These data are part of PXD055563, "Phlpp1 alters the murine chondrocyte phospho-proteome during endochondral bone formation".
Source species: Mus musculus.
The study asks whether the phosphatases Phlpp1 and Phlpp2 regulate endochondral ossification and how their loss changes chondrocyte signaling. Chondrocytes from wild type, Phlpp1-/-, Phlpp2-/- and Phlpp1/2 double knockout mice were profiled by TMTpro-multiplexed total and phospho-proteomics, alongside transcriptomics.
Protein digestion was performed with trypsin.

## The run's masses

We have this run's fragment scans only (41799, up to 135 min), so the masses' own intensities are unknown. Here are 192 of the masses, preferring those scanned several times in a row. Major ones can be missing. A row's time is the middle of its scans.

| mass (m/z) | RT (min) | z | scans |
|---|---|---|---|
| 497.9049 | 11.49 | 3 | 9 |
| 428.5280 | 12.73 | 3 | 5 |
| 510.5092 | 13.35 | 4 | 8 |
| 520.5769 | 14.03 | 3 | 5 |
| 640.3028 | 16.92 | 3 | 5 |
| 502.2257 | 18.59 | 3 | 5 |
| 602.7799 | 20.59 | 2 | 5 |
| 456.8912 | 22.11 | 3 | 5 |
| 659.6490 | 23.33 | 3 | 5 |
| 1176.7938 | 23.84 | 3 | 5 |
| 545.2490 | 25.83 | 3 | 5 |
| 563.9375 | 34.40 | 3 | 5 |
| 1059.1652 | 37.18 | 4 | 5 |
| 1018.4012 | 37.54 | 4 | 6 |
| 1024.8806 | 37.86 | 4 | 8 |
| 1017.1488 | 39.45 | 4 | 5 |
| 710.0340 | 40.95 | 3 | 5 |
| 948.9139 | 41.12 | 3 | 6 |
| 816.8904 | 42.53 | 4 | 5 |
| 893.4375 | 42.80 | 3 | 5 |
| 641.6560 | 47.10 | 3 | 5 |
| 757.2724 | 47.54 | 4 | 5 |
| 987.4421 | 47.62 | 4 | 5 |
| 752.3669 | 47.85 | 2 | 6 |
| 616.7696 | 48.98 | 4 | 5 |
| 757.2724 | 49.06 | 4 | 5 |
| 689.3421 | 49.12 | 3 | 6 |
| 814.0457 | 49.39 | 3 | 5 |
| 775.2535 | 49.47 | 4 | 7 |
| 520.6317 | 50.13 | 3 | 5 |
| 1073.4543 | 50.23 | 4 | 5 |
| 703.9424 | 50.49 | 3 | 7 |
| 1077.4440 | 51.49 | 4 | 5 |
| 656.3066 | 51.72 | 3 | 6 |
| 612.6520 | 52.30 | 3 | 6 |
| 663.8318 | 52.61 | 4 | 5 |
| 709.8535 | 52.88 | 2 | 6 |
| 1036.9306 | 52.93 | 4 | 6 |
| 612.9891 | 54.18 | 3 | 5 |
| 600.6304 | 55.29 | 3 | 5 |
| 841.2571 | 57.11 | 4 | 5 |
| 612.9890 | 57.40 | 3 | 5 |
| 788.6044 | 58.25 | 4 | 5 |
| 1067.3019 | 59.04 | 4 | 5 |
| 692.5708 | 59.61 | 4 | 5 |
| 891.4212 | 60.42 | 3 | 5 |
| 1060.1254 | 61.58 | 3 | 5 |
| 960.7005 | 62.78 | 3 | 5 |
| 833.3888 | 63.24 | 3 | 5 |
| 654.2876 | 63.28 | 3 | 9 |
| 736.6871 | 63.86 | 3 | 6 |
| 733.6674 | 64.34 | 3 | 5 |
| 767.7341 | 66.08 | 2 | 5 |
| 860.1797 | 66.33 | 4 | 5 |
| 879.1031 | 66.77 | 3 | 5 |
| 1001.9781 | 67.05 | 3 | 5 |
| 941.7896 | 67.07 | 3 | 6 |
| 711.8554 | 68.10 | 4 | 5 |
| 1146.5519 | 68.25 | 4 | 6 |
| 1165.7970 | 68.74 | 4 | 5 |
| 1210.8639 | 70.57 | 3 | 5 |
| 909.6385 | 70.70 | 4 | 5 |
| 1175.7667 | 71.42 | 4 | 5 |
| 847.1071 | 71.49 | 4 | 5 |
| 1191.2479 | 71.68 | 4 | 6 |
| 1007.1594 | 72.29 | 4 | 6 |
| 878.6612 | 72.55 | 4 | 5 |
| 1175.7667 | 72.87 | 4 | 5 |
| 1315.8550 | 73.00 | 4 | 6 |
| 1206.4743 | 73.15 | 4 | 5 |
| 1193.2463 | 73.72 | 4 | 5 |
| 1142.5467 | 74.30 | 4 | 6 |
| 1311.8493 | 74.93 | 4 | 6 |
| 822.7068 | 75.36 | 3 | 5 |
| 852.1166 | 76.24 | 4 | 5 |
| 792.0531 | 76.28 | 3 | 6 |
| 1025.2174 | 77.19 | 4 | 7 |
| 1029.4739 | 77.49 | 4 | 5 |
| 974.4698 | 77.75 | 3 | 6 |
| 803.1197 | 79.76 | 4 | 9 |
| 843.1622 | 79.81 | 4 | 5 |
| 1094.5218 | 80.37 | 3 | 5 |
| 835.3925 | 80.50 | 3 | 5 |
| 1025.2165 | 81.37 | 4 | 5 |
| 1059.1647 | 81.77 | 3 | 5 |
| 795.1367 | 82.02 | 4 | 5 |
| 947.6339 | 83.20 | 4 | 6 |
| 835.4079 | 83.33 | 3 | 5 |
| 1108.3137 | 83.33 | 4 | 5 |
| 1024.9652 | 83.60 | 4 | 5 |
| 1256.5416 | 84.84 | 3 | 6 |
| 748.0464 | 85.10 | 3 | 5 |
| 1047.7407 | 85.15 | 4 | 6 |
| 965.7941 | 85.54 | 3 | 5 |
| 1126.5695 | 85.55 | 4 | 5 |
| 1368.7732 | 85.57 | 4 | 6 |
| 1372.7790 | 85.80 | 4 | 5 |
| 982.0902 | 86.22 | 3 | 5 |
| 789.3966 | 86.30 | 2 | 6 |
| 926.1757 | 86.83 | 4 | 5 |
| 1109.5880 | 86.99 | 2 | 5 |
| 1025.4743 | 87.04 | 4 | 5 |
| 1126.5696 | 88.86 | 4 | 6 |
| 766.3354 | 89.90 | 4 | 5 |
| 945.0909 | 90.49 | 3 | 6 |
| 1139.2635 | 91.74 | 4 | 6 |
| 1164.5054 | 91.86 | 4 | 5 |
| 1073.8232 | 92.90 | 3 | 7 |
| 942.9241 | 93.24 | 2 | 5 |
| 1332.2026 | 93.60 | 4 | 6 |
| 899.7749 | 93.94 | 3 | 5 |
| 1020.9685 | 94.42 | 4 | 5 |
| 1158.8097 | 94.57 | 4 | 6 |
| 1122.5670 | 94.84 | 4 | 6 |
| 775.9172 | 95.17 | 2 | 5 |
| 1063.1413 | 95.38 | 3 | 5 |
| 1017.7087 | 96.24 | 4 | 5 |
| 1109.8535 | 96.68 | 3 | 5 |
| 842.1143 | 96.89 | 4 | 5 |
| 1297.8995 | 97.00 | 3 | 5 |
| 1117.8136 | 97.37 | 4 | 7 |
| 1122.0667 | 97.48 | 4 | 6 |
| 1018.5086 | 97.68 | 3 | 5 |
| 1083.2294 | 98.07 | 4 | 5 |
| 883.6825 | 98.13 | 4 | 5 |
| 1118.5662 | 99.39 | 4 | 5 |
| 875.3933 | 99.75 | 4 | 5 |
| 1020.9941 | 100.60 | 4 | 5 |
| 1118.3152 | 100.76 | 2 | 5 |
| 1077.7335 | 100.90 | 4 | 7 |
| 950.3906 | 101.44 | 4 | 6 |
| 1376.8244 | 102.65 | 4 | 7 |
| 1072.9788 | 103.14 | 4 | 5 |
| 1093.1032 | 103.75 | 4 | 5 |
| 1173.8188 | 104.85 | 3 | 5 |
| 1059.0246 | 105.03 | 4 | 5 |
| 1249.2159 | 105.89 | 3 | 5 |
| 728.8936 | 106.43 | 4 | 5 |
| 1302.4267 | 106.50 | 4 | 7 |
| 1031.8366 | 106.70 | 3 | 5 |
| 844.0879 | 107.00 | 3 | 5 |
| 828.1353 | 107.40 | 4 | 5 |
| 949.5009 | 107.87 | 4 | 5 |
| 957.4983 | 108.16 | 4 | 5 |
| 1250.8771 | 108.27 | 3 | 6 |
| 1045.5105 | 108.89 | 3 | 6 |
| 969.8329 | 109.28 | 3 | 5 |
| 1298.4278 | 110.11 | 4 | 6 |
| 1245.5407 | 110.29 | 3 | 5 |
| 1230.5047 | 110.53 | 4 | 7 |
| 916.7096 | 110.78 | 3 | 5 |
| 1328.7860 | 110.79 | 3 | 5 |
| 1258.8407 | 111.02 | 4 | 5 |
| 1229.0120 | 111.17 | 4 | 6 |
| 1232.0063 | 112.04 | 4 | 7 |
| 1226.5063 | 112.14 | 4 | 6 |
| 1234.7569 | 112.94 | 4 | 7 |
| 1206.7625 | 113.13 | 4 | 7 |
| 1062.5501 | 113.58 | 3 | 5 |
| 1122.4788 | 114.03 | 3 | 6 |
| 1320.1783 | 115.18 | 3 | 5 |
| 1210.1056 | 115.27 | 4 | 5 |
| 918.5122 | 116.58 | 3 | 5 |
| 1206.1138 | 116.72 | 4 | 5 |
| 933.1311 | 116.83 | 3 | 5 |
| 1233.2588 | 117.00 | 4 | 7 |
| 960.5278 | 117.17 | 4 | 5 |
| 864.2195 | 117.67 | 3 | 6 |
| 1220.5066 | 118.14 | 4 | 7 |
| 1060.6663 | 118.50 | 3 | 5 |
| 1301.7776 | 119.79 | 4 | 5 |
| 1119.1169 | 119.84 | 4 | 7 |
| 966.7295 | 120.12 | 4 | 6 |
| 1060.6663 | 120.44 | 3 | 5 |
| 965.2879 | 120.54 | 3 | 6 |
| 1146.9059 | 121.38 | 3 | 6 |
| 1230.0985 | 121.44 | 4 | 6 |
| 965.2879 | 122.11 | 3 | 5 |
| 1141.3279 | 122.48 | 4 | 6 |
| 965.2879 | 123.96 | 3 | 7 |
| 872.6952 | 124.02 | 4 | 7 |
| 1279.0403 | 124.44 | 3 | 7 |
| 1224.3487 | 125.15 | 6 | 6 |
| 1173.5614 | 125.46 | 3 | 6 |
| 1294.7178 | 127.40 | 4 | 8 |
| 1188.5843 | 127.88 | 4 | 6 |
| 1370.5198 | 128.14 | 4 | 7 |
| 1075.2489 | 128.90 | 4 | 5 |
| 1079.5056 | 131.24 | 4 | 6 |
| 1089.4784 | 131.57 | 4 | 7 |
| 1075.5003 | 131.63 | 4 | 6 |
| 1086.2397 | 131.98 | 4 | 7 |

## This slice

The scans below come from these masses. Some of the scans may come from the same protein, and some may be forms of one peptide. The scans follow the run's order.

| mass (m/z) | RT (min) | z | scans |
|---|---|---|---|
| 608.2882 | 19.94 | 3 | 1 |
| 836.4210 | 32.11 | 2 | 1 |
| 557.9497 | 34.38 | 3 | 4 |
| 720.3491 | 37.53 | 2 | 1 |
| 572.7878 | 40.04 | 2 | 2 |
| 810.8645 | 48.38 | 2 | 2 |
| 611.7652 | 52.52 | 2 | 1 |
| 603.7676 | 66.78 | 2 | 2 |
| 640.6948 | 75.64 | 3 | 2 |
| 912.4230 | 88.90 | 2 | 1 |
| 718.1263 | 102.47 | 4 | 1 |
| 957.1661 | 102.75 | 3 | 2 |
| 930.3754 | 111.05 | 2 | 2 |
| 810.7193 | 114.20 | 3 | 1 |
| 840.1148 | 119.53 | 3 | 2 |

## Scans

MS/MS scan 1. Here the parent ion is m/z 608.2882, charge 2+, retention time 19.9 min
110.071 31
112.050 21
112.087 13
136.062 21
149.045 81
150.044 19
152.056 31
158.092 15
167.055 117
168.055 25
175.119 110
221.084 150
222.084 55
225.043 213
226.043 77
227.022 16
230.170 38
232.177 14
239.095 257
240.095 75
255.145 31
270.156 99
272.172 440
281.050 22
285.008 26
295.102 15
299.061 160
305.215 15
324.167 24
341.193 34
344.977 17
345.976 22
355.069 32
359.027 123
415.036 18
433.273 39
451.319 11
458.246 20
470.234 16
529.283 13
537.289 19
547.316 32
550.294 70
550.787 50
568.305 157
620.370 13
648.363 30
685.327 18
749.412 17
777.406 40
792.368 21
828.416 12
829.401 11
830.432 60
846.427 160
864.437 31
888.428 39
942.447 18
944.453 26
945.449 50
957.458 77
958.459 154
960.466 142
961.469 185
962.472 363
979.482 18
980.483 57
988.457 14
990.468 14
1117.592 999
Best match: (tmtpro)-QNTES(ph)PR [99%]
Source protein: Rho GTPase-activating protein 39 (Arhgap39, P59281)
Explained peaks: R-NH3 immonium (112.087), y(1)-NH3 (158.092), y(1) (175.119), y(2)-NH3 (255.145), y(2) (272.172), tag ion (305.215), y(3)-H3PO4 (341.193), b(1) (433.273), y(4)-H3PO4 (470.234), b(2) (547.316), a(3) (620.370), b(3) (648.363), y(6)-H3PO4 (685.327), a(4) (749.412), b(4) (777.406), b(5)-H3PO4 (846.427)

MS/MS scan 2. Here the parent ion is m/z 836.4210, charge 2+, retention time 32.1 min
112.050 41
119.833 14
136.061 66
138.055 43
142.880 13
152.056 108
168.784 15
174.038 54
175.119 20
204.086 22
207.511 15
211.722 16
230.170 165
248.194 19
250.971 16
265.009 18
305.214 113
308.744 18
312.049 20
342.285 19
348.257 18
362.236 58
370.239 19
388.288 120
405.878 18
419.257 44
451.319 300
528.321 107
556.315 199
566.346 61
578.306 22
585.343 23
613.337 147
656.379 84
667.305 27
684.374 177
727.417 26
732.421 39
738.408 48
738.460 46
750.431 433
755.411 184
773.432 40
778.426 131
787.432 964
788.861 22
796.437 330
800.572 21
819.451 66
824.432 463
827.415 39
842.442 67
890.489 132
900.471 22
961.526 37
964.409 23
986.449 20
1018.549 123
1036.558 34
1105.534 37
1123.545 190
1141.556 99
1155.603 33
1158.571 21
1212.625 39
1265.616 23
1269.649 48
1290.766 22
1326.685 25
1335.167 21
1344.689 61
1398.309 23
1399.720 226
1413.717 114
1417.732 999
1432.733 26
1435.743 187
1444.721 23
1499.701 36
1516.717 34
Best match: (tmtpro)-GGHGAAS(ph)PSDK(tmtpro) [98%]
Source protein: Cytoskeleton-associated protein 4 (Ckap4, Q8BMK4)
Explained peaks: tag ion (305.214), b(1) (362.236), b(2) (419.257), y(1) (451.319), a(3) (528.321), b(3) (556.315), y(2) (566.346), y(9)-H3PO4++ (578.306), a(4) (585.343), b(4) (613.337), a(5) (656.379), b(5) (684.374), a(6) (727.417), y(4)-H2O (732.421), y(4) (750.431), b(6) (755.411), prec-H3PO4++ (787.432), y(5)-H3PO4 (819.451), b(7)-H3PO4 (824.432), prec-H2O++ (827.415), y(6)-H3PO4 (890.489), y(7)-H3PO4 (961.526), y(8)-H3PO4 (1018.549), b(10)-H3PO4 (1123.545), y(9)-H3PO4 (1155.603), y(10)-H3PO4 (1212.625)

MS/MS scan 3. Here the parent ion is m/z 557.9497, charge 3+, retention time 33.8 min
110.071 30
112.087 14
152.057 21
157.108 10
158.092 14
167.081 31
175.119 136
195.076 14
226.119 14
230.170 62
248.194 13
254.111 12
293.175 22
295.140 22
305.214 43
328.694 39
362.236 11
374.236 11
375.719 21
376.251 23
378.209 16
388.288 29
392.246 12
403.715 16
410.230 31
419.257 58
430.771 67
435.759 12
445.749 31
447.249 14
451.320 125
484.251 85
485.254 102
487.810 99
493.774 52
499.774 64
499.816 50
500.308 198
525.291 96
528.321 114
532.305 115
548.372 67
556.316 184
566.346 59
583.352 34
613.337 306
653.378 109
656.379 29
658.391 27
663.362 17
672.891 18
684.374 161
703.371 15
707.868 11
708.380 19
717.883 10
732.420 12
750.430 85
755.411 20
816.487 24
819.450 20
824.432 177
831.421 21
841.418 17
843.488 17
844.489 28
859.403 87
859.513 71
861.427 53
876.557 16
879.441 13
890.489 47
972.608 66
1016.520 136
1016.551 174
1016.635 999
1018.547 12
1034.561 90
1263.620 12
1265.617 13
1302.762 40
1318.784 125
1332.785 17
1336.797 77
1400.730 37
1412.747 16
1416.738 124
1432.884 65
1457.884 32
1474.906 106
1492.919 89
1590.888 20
Same neutral mass as scan 2, at another charge, but 2 min later. Recurring here: that scan's b(2), b(3), b(4), b(5), b(6), y(1), y(2) and y(4).
Best match: (tmtpro)-GGHGAAS(ph)PSDK(tmtpro) [99%]
Source protein: Cytoskeleton-associated protein 4 (Ckap4, Q8BMK4)
Explained peaks: H immonium (110.071), tag ion (305.214), b(1) (362.236), y(4)++ (375.719), b(6)++ (378.209), y(5)-H3PO4++ (410.230), b(2) (419.257), y(6)-H3PO4++ (445.749), y(1) (451.320), prec-H3PO4+++ (525.291), a(3) (528.321), b(3) (556.316), y(2) (566.346), b(4) (613.337), y(3) (653.378), a(5) (656.379), b(5) (684.374), y(4)-H2O (732.420), y(4) (750.430), b(6) (755.411), y(5)-H3PO4 (819.450), b(7)-H3PO4 (824.432), y(6)-H3PO4 (890.489), y(8)-H3PO4 (1018.547)

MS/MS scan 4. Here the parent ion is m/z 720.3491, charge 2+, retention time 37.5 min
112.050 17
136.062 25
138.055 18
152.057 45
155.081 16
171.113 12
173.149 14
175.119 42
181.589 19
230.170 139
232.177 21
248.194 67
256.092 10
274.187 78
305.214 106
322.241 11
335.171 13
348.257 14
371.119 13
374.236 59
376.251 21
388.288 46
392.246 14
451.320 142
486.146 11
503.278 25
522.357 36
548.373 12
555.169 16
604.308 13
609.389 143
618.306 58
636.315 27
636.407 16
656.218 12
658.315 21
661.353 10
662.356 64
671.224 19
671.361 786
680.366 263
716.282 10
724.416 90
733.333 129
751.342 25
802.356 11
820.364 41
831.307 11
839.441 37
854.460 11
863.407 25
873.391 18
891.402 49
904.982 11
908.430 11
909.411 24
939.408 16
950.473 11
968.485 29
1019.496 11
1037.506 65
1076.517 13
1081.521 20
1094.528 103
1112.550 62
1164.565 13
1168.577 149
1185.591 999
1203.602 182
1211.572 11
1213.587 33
Best match: (tmtpro)-S(ph)EDDSAK(tmtpro) [99%]
Source protein: DNA topoisomerase 2-beta (Top2b, Q64511)
Explained peaks: tag ion (305.214), y(1) (451.320), b(2)-H3PO4 (503.278), y(2) (522.357), y(3) (609.389), b(3)-H3PO4 (618.306), prec-H3PO4++ (671.361), b(3) (716.282), y(4) (724.416), b(4)-H3PO4 (733.333), b(5)-H3PO4 (820.364), b(4) (831.307), y(5) (839.441), b(6)-H3PO4 (891.402), y(6)-H2O (950.473), y(6) (968.485)

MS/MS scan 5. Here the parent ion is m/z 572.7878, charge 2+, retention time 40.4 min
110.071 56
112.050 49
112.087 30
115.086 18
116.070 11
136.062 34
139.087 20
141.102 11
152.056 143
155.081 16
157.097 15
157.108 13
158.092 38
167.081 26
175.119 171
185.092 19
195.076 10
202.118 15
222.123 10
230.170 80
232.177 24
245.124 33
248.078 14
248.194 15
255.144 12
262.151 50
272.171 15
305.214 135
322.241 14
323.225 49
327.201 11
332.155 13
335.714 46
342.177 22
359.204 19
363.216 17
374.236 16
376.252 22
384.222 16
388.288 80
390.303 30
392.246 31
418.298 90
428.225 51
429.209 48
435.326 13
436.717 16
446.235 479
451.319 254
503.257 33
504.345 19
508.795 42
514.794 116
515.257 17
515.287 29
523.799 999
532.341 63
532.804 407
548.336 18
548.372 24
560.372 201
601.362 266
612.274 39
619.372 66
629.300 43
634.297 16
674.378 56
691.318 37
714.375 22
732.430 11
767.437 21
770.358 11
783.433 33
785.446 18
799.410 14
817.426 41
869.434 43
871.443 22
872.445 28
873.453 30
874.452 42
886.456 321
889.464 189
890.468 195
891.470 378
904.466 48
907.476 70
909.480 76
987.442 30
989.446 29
Best match: (tmtpro)-LNS(ph)PSSR [99%]
Source protein: DNA ligase 3 (Lig3, P97386)
Explained peaks: R-NH3 immonium (112.087), y(1)-H2O (157.108), y(1)-NH3 (158.092), y(1) (175.119), y(2)-NH3 (245.124), y(2) (262.151), tag ion (305.214), y(3)-NH3 (332.155), a(1) (390.303), b(1) (418.298), y(4)-H2O (428.225), y(4)-NH3 (429.209), y(4) (446.235), a(2) (504.345), y(5)-H3PO4 (515.257), prec-H3PO4++ (523.799), b(2) (532.341), b(3)-H3PO4 (601.362), y(6)-H3PO4 (629.300), b(5)-H3PO4 (785.446)

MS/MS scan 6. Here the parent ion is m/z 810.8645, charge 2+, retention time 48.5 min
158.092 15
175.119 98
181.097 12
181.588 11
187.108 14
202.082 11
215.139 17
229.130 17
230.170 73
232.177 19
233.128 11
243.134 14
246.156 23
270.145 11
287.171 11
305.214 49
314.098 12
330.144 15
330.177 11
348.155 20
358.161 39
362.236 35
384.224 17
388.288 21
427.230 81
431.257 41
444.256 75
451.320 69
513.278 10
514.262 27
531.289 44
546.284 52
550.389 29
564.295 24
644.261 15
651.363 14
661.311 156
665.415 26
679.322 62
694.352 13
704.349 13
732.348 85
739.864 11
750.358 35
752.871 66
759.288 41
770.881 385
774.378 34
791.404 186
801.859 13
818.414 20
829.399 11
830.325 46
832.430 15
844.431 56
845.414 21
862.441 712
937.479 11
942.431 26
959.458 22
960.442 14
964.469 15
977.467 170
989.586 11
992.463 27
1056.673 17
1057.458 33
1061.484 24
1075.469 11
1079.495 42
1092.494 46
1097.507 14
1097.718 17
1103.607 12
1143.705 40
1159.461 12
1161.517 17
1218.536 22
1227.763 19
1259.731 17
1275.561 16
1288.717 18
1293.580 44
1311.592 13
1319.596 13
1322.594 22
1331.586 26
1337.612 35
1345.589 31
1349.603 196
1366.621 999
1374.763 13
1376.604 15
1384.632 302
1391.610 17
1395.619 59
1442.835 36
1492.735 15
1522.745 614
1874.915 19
Best match: (tmtpro)-GS(ph)DDAPYSPTAR [99%]
Source protein: Lysine-specific demethylase PHF2 (Phf2, Q9WTU0)
Explained peaks: y(1)-NH3 (158.092), y(1) (175.119), y(2)-NH3 (229.130), y(2) (246.156), int PTA (270.145), tag ion (305.214), int PYS-H2O (330.144), y(3)-NH3 (330.177), int PYS (348.155), b(1) (362.236), y(4)-NH3 (427.230), b(2)-H3PO4 (431.257), y(4) (444.256), y(5)-H2O (513.278), y(5)-NH3 (514.262), y(5) (531.289), b(3)-H3PO4 (546.284), b(3) (644.261), b(4)-H3PO4 (661.311), y(6) (694.352), b(5)-H3PO4 (732.348), b(4) (759.288), y(7)-NH3 (774.378), y(7) (791.404), prec-H2O++ (801.859), b(6)-H3PO4 (829.399), b(5) (830.325), y(8)-H2O (844.431), y(8)-NH3 (845.414), y(8) (862.441), y(9)-H2O (959.458), y(9)-NH3 (960.442), y(9) (977.467), b(7)-H3PO4 (992.463), y(10)-NH3 (1075.469), b(8)-H3PO4 (1079.495), y(10) (1092.494), b(8)-H2O (1159.461), y(11)-H3PO4 (1161.517)

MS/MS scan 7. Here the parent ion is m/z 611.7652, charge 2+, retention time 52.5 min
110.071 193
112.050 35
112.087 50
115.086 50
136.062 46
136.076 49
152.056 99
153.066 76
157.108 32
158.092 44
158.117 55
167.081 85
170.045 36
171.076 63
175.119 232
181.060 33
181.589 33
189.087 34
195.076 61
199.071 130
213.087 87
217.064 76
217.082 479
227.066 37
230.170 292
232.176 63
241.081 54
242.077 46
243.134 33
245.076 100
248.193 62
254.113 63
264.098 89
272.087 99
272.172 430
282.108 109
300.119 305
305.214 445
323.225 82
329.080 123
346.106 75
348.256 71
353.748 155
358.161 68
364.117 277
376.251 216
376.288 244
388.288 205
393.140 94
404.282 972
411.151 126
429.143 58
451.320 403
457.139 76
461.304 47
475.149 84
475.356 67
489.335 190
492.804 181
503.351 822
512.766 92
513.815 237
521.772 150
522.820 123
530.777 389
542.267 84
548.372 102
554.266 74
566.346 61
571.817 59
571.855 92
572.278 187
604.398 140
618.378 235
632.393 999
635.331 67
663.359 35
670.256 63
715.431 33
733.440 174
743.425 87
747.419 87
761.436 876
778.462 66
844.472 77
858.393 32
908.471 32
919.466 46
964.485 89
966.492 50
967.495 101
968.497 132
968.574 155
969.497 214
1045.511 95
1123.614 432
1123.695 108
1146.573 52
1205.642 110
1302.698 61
Best match: (tmtpro)-VVEEM(ox)S(ph)E [99%]
Source protein: H/ACA ribonucleoprotein complex subunit DKC1 (Dkc1, Q9ESX5)
Explained peaks: y(2)-H3PO4 (217.082), tag ion (305.214), int VEE (358.161), y(3)-H3PO4 (364.117), a(1) (376.288), b(1) (404.282), a(2) (475.356), b(2) (503.351), a(3) (604.398), b(3) (632.393), a(4) (733.440), b(4)-H2O (743.425), b(4) (761.436), b(5)-CH4SO (844.472), b(5) (908.471)

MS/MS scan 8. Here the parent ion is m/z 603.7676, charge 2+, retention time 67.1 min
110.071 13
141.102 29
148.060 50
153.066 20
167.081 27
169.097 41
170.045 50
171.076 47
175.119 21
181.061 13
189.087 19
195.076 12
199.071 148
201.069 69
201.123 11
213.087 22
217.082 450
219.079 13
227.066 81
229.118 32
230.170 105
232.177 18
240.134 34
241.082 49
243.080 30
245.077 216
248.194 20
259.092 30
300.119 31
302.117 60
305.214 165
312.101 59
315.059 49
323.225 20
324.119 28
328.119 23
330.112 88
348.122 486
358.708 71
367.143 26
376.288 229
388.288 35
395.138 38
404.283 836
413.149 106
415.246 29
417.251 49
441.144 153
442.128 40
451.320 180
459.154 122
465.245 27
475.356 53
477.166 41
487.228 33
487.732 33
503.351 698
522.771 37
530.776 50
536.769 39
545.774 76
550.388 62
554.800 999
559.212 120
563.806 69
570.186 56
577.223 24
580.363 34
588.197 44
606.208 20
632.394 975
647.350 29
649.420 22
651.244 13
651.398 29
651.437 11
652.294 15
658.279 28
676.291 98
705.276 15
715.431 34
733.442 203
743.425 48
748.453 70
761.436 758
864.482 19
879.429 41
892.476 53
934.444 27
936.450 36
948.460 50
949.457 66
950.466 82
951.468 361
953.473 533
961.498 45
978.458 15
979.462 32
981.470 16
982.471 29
Relative to scan 7, this peptide measures about 16.00 Da lighter. Recurring here: scan 7's b(1), b(2), b(3) and b(4). Moved by the same mass: scan 7's b(5) to 892.476.
Best match: (tmtpro)-VVEEMS(ph)E [99%]
Source protein: H/ACA ribonucleoprotein complex subunit DKC1 (Dkc1, Q9ESX5)
Explained peaks: y(1) (148.060), int VE-CO (201.123), y(2)-H3PO4 (217.082), int VE (229.118), int EE-H2O (241.082), int EE (259.092), tag ion (305.214), y(2) (315.059), y(3)-H3PO4 (348.122), a(1) (376.288), b(1) (404.283), a(2) (475.356), y(4)-H3PO4 (477.166), b(2) (503.351), y(5)-H3PO4 (606.208), b(3) (632.394), y(6)-H3PO4 (705.276), a(4) (733.442), b(4)-H2O (743.425), b(4) (761.436), a(5) (864.482), b(5) (892.476), b(6)-H3PO4 (961.498)

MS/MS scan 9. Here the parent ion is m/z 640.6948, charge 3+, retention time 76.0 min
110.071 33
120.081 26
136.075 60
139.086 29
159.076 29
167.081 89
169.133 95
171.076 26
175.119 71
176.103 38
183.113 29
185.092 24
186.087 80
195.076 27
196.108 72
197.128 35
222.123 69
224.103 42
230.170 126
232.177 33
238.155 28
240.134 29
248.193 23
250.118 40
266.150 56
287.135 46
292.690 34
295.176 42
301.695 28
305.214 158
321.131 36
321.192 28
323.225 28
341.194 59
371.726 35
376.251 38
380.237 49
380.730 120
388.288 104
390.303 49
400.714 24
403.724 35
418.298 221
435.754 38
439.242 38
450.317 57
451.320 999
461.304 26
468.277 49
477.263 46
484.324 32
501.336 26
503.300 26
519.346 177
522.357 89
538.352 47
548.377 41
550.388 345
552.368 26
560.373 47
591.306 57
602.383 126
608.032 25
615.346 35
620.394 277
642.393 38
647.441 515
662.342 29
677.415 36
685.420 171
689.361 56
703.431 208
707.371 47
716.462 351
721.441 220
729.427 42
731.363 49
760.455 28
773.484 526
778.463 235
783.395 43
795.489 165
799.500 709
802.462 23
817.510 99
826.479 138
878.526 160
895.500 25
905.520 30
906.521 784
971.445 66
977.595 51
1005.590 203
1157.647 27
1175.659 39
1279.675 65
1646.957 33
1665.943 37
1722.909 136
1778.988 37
Best match: (tmtpro)-LTTTGQVTS(ph)PVK(tmtpro) [98%]
Source protein: DNA ligase 3 (Lig3, P97386)
Explained peaks: int TG (159.076), int PV-CO (169.133), int GQ (186.087), int PV (197.128), int TGQ (287.135), tag ion (305.214), a(1) (390.303), b(1) (418.298), y(1) (451.320), b(2)-H2O (501.336), b(2) (519.346), y(2) (550.388), b(3)-H2O (602.383), prec-H3PO4+++ (608.032), b(3) (620.394), y(3) (647.441), b(4)-H2O (703.431), y(4)-H3PO4 (716.462), b(4) (721.441), b(5)-H2O (760.455), b(5) (778.463), y(5)-H3PO4 (817.510), a(6) (878.526), b(6) (906.521), a(7) (977.595), b(7) (1005.590), b(9)-H3PO4 (1175.659)

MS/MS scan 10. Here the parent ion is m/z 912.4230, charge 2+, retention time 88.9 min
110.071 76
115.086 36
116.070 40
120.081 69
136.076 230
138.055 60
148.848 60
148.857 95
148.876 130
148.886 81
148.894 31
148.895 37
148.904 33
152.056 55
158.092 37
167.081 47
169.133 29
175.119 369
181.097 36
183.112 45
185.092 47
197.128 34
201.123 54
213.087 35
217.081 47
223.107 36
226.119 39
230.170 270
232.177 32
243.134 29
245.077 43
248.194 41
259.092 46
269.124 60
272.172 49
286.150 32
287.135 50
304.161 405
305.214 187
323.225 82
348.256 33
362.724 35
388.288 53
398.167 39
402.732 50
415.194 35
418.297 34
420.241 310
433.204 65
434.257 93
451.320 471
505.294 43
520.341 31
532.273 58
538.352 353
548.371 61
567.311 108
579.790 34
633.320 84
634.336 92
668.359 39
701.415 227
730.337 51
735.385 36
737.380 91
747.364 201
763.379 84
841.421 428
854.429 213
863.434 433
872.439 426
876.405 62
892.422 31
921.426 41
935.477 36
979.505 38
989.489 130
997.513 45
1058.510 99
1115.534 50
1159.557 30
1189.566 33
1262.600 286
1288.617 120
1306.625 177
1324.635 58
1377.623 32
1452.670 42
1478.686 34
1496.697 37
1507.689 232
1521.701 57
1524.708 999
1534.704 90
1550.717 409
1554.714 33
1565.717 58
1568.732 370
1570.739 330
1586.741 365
Best match: (tmtpro)-DFTS(ph)LENTVEER [99%]
Source protein: Cytoskeleton-associated protein 4 (Ckap4, Q8BMK4)
Explained peaks: F immonium (120.081), y(1)-NH3 (158.092), y(1) (175.119), y(2)-H2O (286.150), y(2)-NH3 (287.135), y(2) (304.161), tag ion (305.214), y(3)-H2O (415.194), b(1) (420.241), y(3) (433.204), y(4) (532.273), b(2) (567.311), y(5) (633.320), b(3) (668.359), y(6)-NH3 (730.337), b(4)-H3PO4 (737.380), y(6) (747.364), prec-H3PO4++ (863.434), y(7) (876.405), b(6)-H3PO4 (979.505), y(8) (989.489), y(9)-H3PO4 (1058.510), y(10)-H3PO4 (1159.557), y(11)-H3PO4 (1306.625)

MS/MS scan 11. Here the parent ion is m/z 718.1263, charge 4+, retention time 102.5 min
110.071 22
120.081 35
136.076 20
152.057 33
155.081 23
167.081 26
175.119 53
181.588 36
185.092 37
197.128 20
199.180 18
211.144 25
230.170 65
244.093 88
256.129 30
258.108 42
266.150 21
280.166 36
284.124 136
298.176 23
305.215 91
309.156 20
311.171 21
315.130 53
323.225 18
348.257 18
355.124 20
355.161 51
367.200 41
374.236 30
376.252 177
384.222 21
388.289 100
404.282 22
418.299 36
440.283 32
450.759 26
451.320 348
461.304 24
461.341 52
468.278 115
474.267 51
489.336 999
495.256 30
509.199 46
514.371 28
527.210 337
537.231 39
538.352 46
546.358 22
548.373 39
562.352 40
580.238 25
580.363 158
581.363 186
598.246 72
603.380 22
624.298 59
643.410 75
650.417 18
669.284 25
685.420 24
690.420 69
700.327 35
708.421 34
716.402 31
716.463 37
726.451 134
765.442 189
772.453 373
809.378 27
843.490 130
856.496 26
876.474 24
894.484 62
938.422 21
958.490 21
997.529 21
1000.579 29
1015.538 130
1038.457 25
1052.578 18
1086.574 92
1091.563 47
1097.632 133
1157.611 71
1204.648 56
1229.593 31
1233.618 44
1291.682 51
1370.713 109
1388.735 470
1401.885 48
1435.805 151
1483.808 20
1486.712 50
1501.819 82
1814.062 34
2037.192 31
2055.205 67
Best match: (tmtpro)-AIPGEAGDAAILPSLS(ph)QEGQEK(tmtpro) [95%]
Source protein: Regulator of microtubule dynamics protein 3 (Rmdn3, Q3UJU9)
Explained peaks: int PG (155.081), int PS-H2O (167.081), int PS (185.092), int IP (211.144), int AGD (244.093), int QE (258.108), int LPS-H2O (280.166), int PGE (284.124), int LPS (298.176), tag ion (305.215), int QEG (315.130), a(1) (348.257), int PGEA (355.161), b(1) (376.252), y(1) (451.320), a(2) (461.341), b(2) (489.336), int PGEAGD (527.210), y(2)-H2O (562.352), y(2) (580.363), b(4) (643.410), y(3) (708.421), y(4) (765.442), b(5) (772.453), b(6) (843.490), y(5)-H2O (876.474), y(5) (894.484), b(8)-H2O (997.529), b(8) (1015.538), b(9) (1086.574), y(7)-H3PO4 (1091.563), b(10) (1157.611), y(8)-H3PO4 (1204.648), y(9)-H3PO4 (1291.682), y(10)-H3PO4 (1388.735), y(10) (1486.712), y(11)-H3PO4 (1501.819)

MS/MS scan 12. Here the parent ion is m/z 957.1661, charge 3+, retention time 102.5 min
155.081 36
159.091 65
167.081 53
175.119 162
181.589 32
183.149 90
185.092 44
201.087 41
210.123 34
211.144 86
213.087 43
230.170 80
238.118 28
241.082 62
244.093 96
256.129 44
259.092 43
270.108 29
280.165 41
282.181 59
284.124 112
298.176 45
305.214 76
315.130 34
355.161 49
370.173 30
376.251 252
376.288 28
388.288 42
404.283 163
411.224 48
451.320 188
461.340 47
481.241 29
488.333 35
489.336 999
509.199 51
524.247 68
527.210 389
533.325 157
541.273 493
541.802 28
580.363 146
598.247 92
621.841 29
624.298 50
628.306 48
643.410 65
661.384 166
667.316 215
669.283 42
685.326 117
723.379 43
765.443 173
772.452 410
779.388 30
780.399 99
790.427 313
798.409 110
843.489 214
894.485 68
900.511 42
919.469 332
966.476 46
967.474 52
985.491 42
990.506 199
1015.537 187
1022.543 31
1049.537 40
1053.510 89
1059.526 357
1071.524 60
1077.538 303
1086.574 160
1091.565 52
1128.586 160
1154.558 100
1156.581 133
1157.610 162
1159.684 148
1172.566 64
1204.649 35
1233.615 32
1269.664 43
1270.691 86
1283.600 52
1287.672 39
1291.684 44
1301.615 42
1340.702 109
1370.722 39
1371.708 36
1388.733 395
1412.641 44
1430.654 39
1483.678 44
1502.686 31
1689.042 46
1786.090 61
The same neutral mass as scan 11, in a different charge state and at about the same time. Recurring here: that scan's b(6), b(8), b(9), b(10), y(1), y(2), y(4) and y(5).
Best match: (tmtpro)-AIPGEAGDAAILPSLS(ph)QEGQEK(tmtpro) [95%]; or (tmtpro)-AIPGEAGDAAILPS(ph)LSQEGQEK(tmtpro) [5%]
Source protein: Regulator of microtubule dynamics protein 3 (Rmdn3, Q3UJU9)
Explained peaks for the first candidate: int AGD (244.093), int LPS-H2O (280.165), int PGE (284.124), int LPS (298.176), tag ion (305.214), int QEG (315.130), int PGEA (355.161), b(1) (376.251), y(1) (451.320), a(2) (461.340), b(2) (489.336), int PGEAGD (527.210), y(2) (580.363), b(4) (643.410), y(4) (765.443), b(5) (772.452), b(6) (843.489), y(5) (894.485), b(7) (900.511), y(14)-NH3++ (919.469), y(15)++ (985.491), b(8) (1015.537), y(6) (1022.543), b(9) (1086.574), y(7)-H3PO4 (1091.565), b(10) (1157.610), y(8)-H3PO4 (1204.649), b(11) (1270.691), y(9)-H3PO4 (1291.684), y(10)-H3PO4 (1388.733)

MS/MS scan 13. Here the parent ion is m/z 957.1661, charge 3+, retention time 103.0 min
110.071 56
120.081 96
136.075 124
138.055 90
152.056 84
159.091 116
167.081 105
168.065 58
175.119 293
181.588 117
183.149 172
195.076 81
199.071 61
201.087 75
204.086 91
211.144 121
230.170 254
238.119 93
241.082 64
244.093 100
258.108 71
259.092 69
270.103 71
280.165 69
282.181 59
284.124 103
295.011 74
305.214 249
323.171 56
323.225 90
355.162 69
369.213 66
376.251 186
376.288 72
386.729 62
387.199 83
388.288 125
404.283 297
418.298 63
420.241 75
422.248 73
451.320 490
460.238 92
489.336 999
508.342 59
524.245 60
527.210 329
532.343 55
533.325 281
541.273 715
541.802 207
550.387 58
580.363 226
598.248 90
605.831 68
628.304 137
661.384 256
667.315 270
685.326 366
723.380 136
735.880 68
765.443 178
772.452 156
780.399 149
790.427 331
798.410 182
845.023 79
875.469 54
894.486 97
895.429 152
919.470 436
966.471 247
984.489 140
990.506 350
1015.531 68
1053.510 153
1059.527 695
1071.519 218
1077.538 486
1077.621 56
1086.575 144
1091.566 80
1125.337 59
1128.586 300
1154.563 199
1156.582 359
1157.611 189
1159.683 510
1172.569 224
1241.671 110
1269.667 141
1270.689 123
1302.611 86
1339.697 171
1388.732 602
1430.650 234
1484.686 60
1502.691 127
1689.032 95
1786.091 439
The same precursor as scan 12 and at about the same time. Recurring here: scan 12's b(8), b(9), b(10), b(11), y(1), y(2), y(4) and y(5).
Best match: (tmtpro)-AIPGEAGDAAILPSLS(ph)QEGQEK(tmtpro) [90%]; or (tmtpro)-AIPGEAGDAAILPS(ph)LSQEGQEK(tmtpro) [10%]
Source protein: Regulator of microtubule dynamics protein 3 (Rmdn3, Q3UJU9)
Explained peaks for the first candidate: int AGD (244.093), int GEA (258.108), int PGE (284.124), tag ion (305.214), int PGEA (355.162), b(1) (376.251), y(1) (451.320), b(2) (489.336), int PGEAGD (527.210), y(2) (580.363), y(4) (765.443), b(5) (772.452), y(5) (894.486), y(14)-NH3++ (919.470), b(8) (1015.531), b(9) (1086.575), y(7)-H3PO4 (1091.566), b(10) (1157.611), b(11) (1270.689), y(10)-H3PO4 (1388.732)

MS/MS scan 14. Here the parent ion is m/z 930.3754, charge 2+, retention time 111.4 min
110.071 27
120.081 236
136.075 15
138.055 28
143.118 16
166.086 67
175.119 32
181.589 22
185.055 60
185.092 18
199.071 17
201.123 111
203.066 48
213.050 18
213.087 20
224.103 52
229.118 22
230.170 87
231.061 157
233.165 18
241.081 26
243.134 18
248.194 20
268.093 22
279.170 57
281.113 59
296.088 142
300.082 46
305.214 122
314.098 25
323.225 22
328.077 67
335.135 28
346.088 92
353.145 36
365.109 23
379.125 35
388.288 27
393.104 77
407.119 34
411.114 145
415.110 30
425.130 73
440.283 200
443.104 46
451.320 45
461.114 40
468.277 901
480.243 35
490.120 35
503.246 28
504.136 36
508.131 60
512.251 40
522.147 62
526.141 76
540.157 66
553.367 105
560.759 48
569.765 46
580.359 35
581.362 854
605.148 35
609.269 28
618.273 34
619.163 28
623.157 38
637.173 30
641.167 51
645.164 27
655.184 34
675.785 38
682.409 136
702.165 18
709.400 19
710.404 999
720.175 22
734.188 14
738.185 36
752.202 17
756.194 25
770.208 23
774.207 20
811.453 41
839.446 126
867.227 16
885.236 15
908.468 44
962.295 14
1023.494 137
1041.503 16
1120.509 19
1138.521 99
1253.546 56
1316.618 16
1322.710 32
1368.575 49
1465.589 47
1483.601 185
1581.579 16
Best match: (tmtpro)-YLEES(ph)DDDDDLF [99%]
Source protein: DNA topoisomerase 2-alpha (Top2a, Q01320)
Explained peaks: F immonium (120.081), Y immonium (136.075), y(1) (166.086), int DL-CO (201.123), int DD-CO (203.066), int DL (229.118), int DD (231.061), int LE (243.134), y(2) (279.170), tag ion (305.214), int DDD (346.088), a(1) (440.283), int DDDD (461.114), b(1) (468.277), a(2) (553.367), b(2) (581.362), a(3) (682.409), b(3) (710.404), a(4) (811.453), b(4) (839.446), b(5)-H3PO4 (908.468), b(6)-H3PO4 (1023.494), b(7)-H3PO4 (1138.521), b(8)-H3PO4 (1253.546), b(9)-H3PO4 (1368.575), b(10)-H3PO4 (1483.601), b(10) (1581.579)

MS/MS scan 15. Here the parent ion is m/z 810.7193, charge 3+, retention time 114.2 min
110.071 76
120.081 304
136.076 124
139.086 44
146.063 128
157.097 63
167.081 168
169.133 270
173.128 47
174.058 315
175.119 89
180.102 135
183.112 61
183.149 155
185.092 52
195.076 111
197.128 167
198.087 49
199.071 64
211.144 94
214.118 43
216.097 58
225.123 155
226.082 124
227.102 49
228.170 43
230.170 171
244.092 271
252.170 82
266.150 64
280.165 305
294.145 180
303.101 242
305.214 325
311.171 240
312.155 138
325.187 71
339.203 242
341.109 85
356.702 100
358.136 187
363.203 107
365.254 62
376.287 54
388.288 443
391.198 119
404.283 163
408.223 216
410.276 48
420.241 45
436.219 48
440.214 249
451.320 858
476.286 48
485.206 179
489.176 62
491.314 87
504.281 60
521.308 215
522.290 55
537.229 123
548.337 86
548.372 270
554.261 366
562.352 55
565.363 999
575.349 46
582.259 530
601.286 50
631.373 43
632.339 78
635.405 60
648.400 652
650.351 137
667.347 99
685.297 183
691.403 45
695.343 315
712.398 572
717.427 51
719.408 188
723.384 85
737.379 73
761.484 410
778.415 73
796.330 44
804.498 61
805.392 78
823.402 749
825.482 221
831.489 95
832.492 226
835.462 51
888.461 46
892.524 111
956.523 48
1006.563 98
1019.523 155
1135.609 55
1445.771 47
Best match: (ac)-MELS(ph)PLQPVNENMLM(ox)NK(tmtpro) [99%]
Source protein: DNA topoisomerase 2-alpha (Top2a, Q01320)
Explained peaks: a(1) (146.063), b(1) (174.058), b(2) (303.101), tag ion (305.214), int PVN (311.171), int QPV (325.187), int PLQ (339.203), y(3)++ (356.702), int NEN (358.136), int PVNE (440.214), y(1) (451.320), b(4)-H3PO4 (485.206), int NENM (489.176), y(2)-NH3 (548.337), y(2) (565.363), b(5)-H3PO4 (582.259), y(3)-CH4SO (648.400), int PVNENM (685.297), b(6)-H3PO4 (695.343), y(3) (712.398), y(4)-CH4SO (761.484), b(7)-H3PO4 (823.402), y(4) (825.482), y(5)-CH4SO (892.524), y(5) (956.523), y(6)-CH4SO (1006.563), b(9)-H3PO4 (1019.523), y(7)-CH4SO (1135.609), y(10)-CH4SO (1445.771)

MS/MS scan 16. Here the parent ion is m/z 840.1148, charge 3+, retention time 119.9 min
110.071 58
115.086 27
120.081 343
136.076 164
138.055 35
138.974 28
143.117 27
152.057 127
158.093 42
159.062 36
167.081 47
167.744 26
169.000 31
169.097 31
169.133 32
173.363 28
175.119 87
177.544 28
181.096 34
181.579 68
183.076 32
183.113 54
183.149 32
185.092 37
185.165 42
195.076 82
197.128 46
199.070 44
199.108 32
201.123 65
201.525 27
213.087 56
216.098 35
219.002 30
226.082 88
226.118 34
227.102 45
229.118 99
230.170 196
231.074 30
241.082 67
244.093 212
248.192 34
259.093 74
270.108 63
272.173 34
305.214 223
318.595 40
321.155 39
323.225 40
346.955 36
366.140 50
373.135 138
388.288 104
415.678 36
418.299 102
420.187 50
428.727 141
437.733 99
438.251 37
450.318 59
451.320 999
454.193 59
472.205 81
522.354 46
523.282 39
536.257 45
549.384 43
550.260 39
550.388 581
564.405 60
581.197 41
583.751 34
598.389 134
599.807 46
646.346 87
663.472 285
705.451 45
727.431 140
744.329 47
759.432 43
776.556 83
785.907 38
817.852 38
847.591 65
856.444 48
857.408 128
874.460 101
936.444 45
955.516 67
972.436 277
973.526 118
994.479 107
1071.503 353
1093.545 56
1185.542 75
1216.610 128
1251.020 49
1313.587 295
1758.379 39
Best match: (tmtpro)-GSS(ph)QLDVNEEVEALIVK(tmtpro) [60%]; or (tmtpro)-GS(ph)SQLDVNEEVEALIVK(tmtpro) [35%]
Source protein: Multidrug resistance-associated protein 1 (Abcc1, O35379)
Explained peaks for the first candidate: tag ion (305.214), int NEE (373.135), y(1) (451.320), int VNEE (472.205), y(2) (550.388), b(4)-H3PO4 (646.346), y(3) (663.472), b(4) (744.329), b(5)-H3PO4 (759.432), y(4) (776.556), y(5) (847.591), b(5) (857.408), b(6)-H3PO4 (874.460), b(6) (972.436), b(7)-H3PO4 (973.526), b(7) (1071.503), b(8) (1185.542), b(9)-H3PO4 (1216.610)

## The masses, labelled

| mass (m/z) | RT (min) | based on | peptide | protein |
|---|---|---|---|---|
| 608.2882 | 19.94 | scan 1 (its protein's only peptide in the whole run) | (tmtpro)-QNTES(ph)PR | Arhgap39 (rests on one peptide) |
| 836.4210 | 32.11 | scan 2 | (tmtpro)-GGHGAAS(ph)PSDK(tmtpro) | Ckap4 |
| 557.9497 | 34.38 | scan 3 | (tmtpro)-GGHGAAS(ph)PSDK(tmtpro) | Ckap4 |
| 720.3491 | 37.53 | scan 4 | (tmtpro)-S(ph)EDDSAK(tmtpro) | Top2b |
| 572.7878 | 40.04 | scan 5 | (tmtpro)-LNS(ph)PSSR | Lig3 |
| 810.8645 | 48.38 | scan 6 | (tmtpro)-GS(ph)DDAPYSPTAR | Phf2 |
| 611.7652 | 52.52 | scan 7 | (tmtpro)-VVEEM(ox)S(ph)E | Dkc1 |
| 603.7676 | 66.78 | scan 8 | (tmtpro)-VVEEMS(ph)E | Dkc1 |
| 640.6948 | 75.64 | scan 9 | (tmtpro)-LTTTGQVTS(ph)PVK(tmtpro) | Lig3 |
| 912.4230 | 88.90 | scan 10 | (tmtpro)-DFTS(ph)LENTVEER | Ckap4 |
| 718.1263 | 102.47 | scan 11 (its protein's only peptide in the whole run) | (tmtpro)-AIPGEAGDAAILPSLS(ph)QEGQEK(tmtpro) | Rmdn3 (rests on one peptide) |
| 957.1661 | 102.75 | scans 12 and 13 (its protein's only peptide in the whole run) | (tmtpro)-AIPGEAGDAAILPSLS(ph)QEGQEK(tmtpro) (site uncertain) | Rmdn3 (rests on one peptide) |
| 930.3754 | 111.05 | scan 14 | (tmtpro)-YLEES(ph)DDDDDLF | Top2a |
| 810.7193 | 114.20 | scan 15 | (ac)-MELS(ph)PLQPVNENMLM(ox)NK(tmtpro) | Top2a |
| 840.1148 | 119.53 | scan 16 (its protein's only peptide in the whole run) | (tmtpro)-GSS(ph)QLDVNEEVEALIVK(tmtpro) (site uncertain) | Abcc1 (rests on one peptide) |

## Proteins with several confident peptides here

- Scans 2, 3 and 10: 2 peptides of Cytoskeleton-associated protein 4 (Ckap4, Q8BMK4). These scans cover residues 11-21 and 208-219 of its 575 residues.
- Scans 5 and 9: 2 peptides of DNA ligase 3 (Lig3, P97386). These scans cover residues 203-214 and 890-896 of its 1015 residues.
- Scans 14 and 15: 2 peptides of DNA topoisomerase 2-alpha (Top2a, Q01320). These scans cover residues 1-17 and 1517-1528 of its 1528 residues.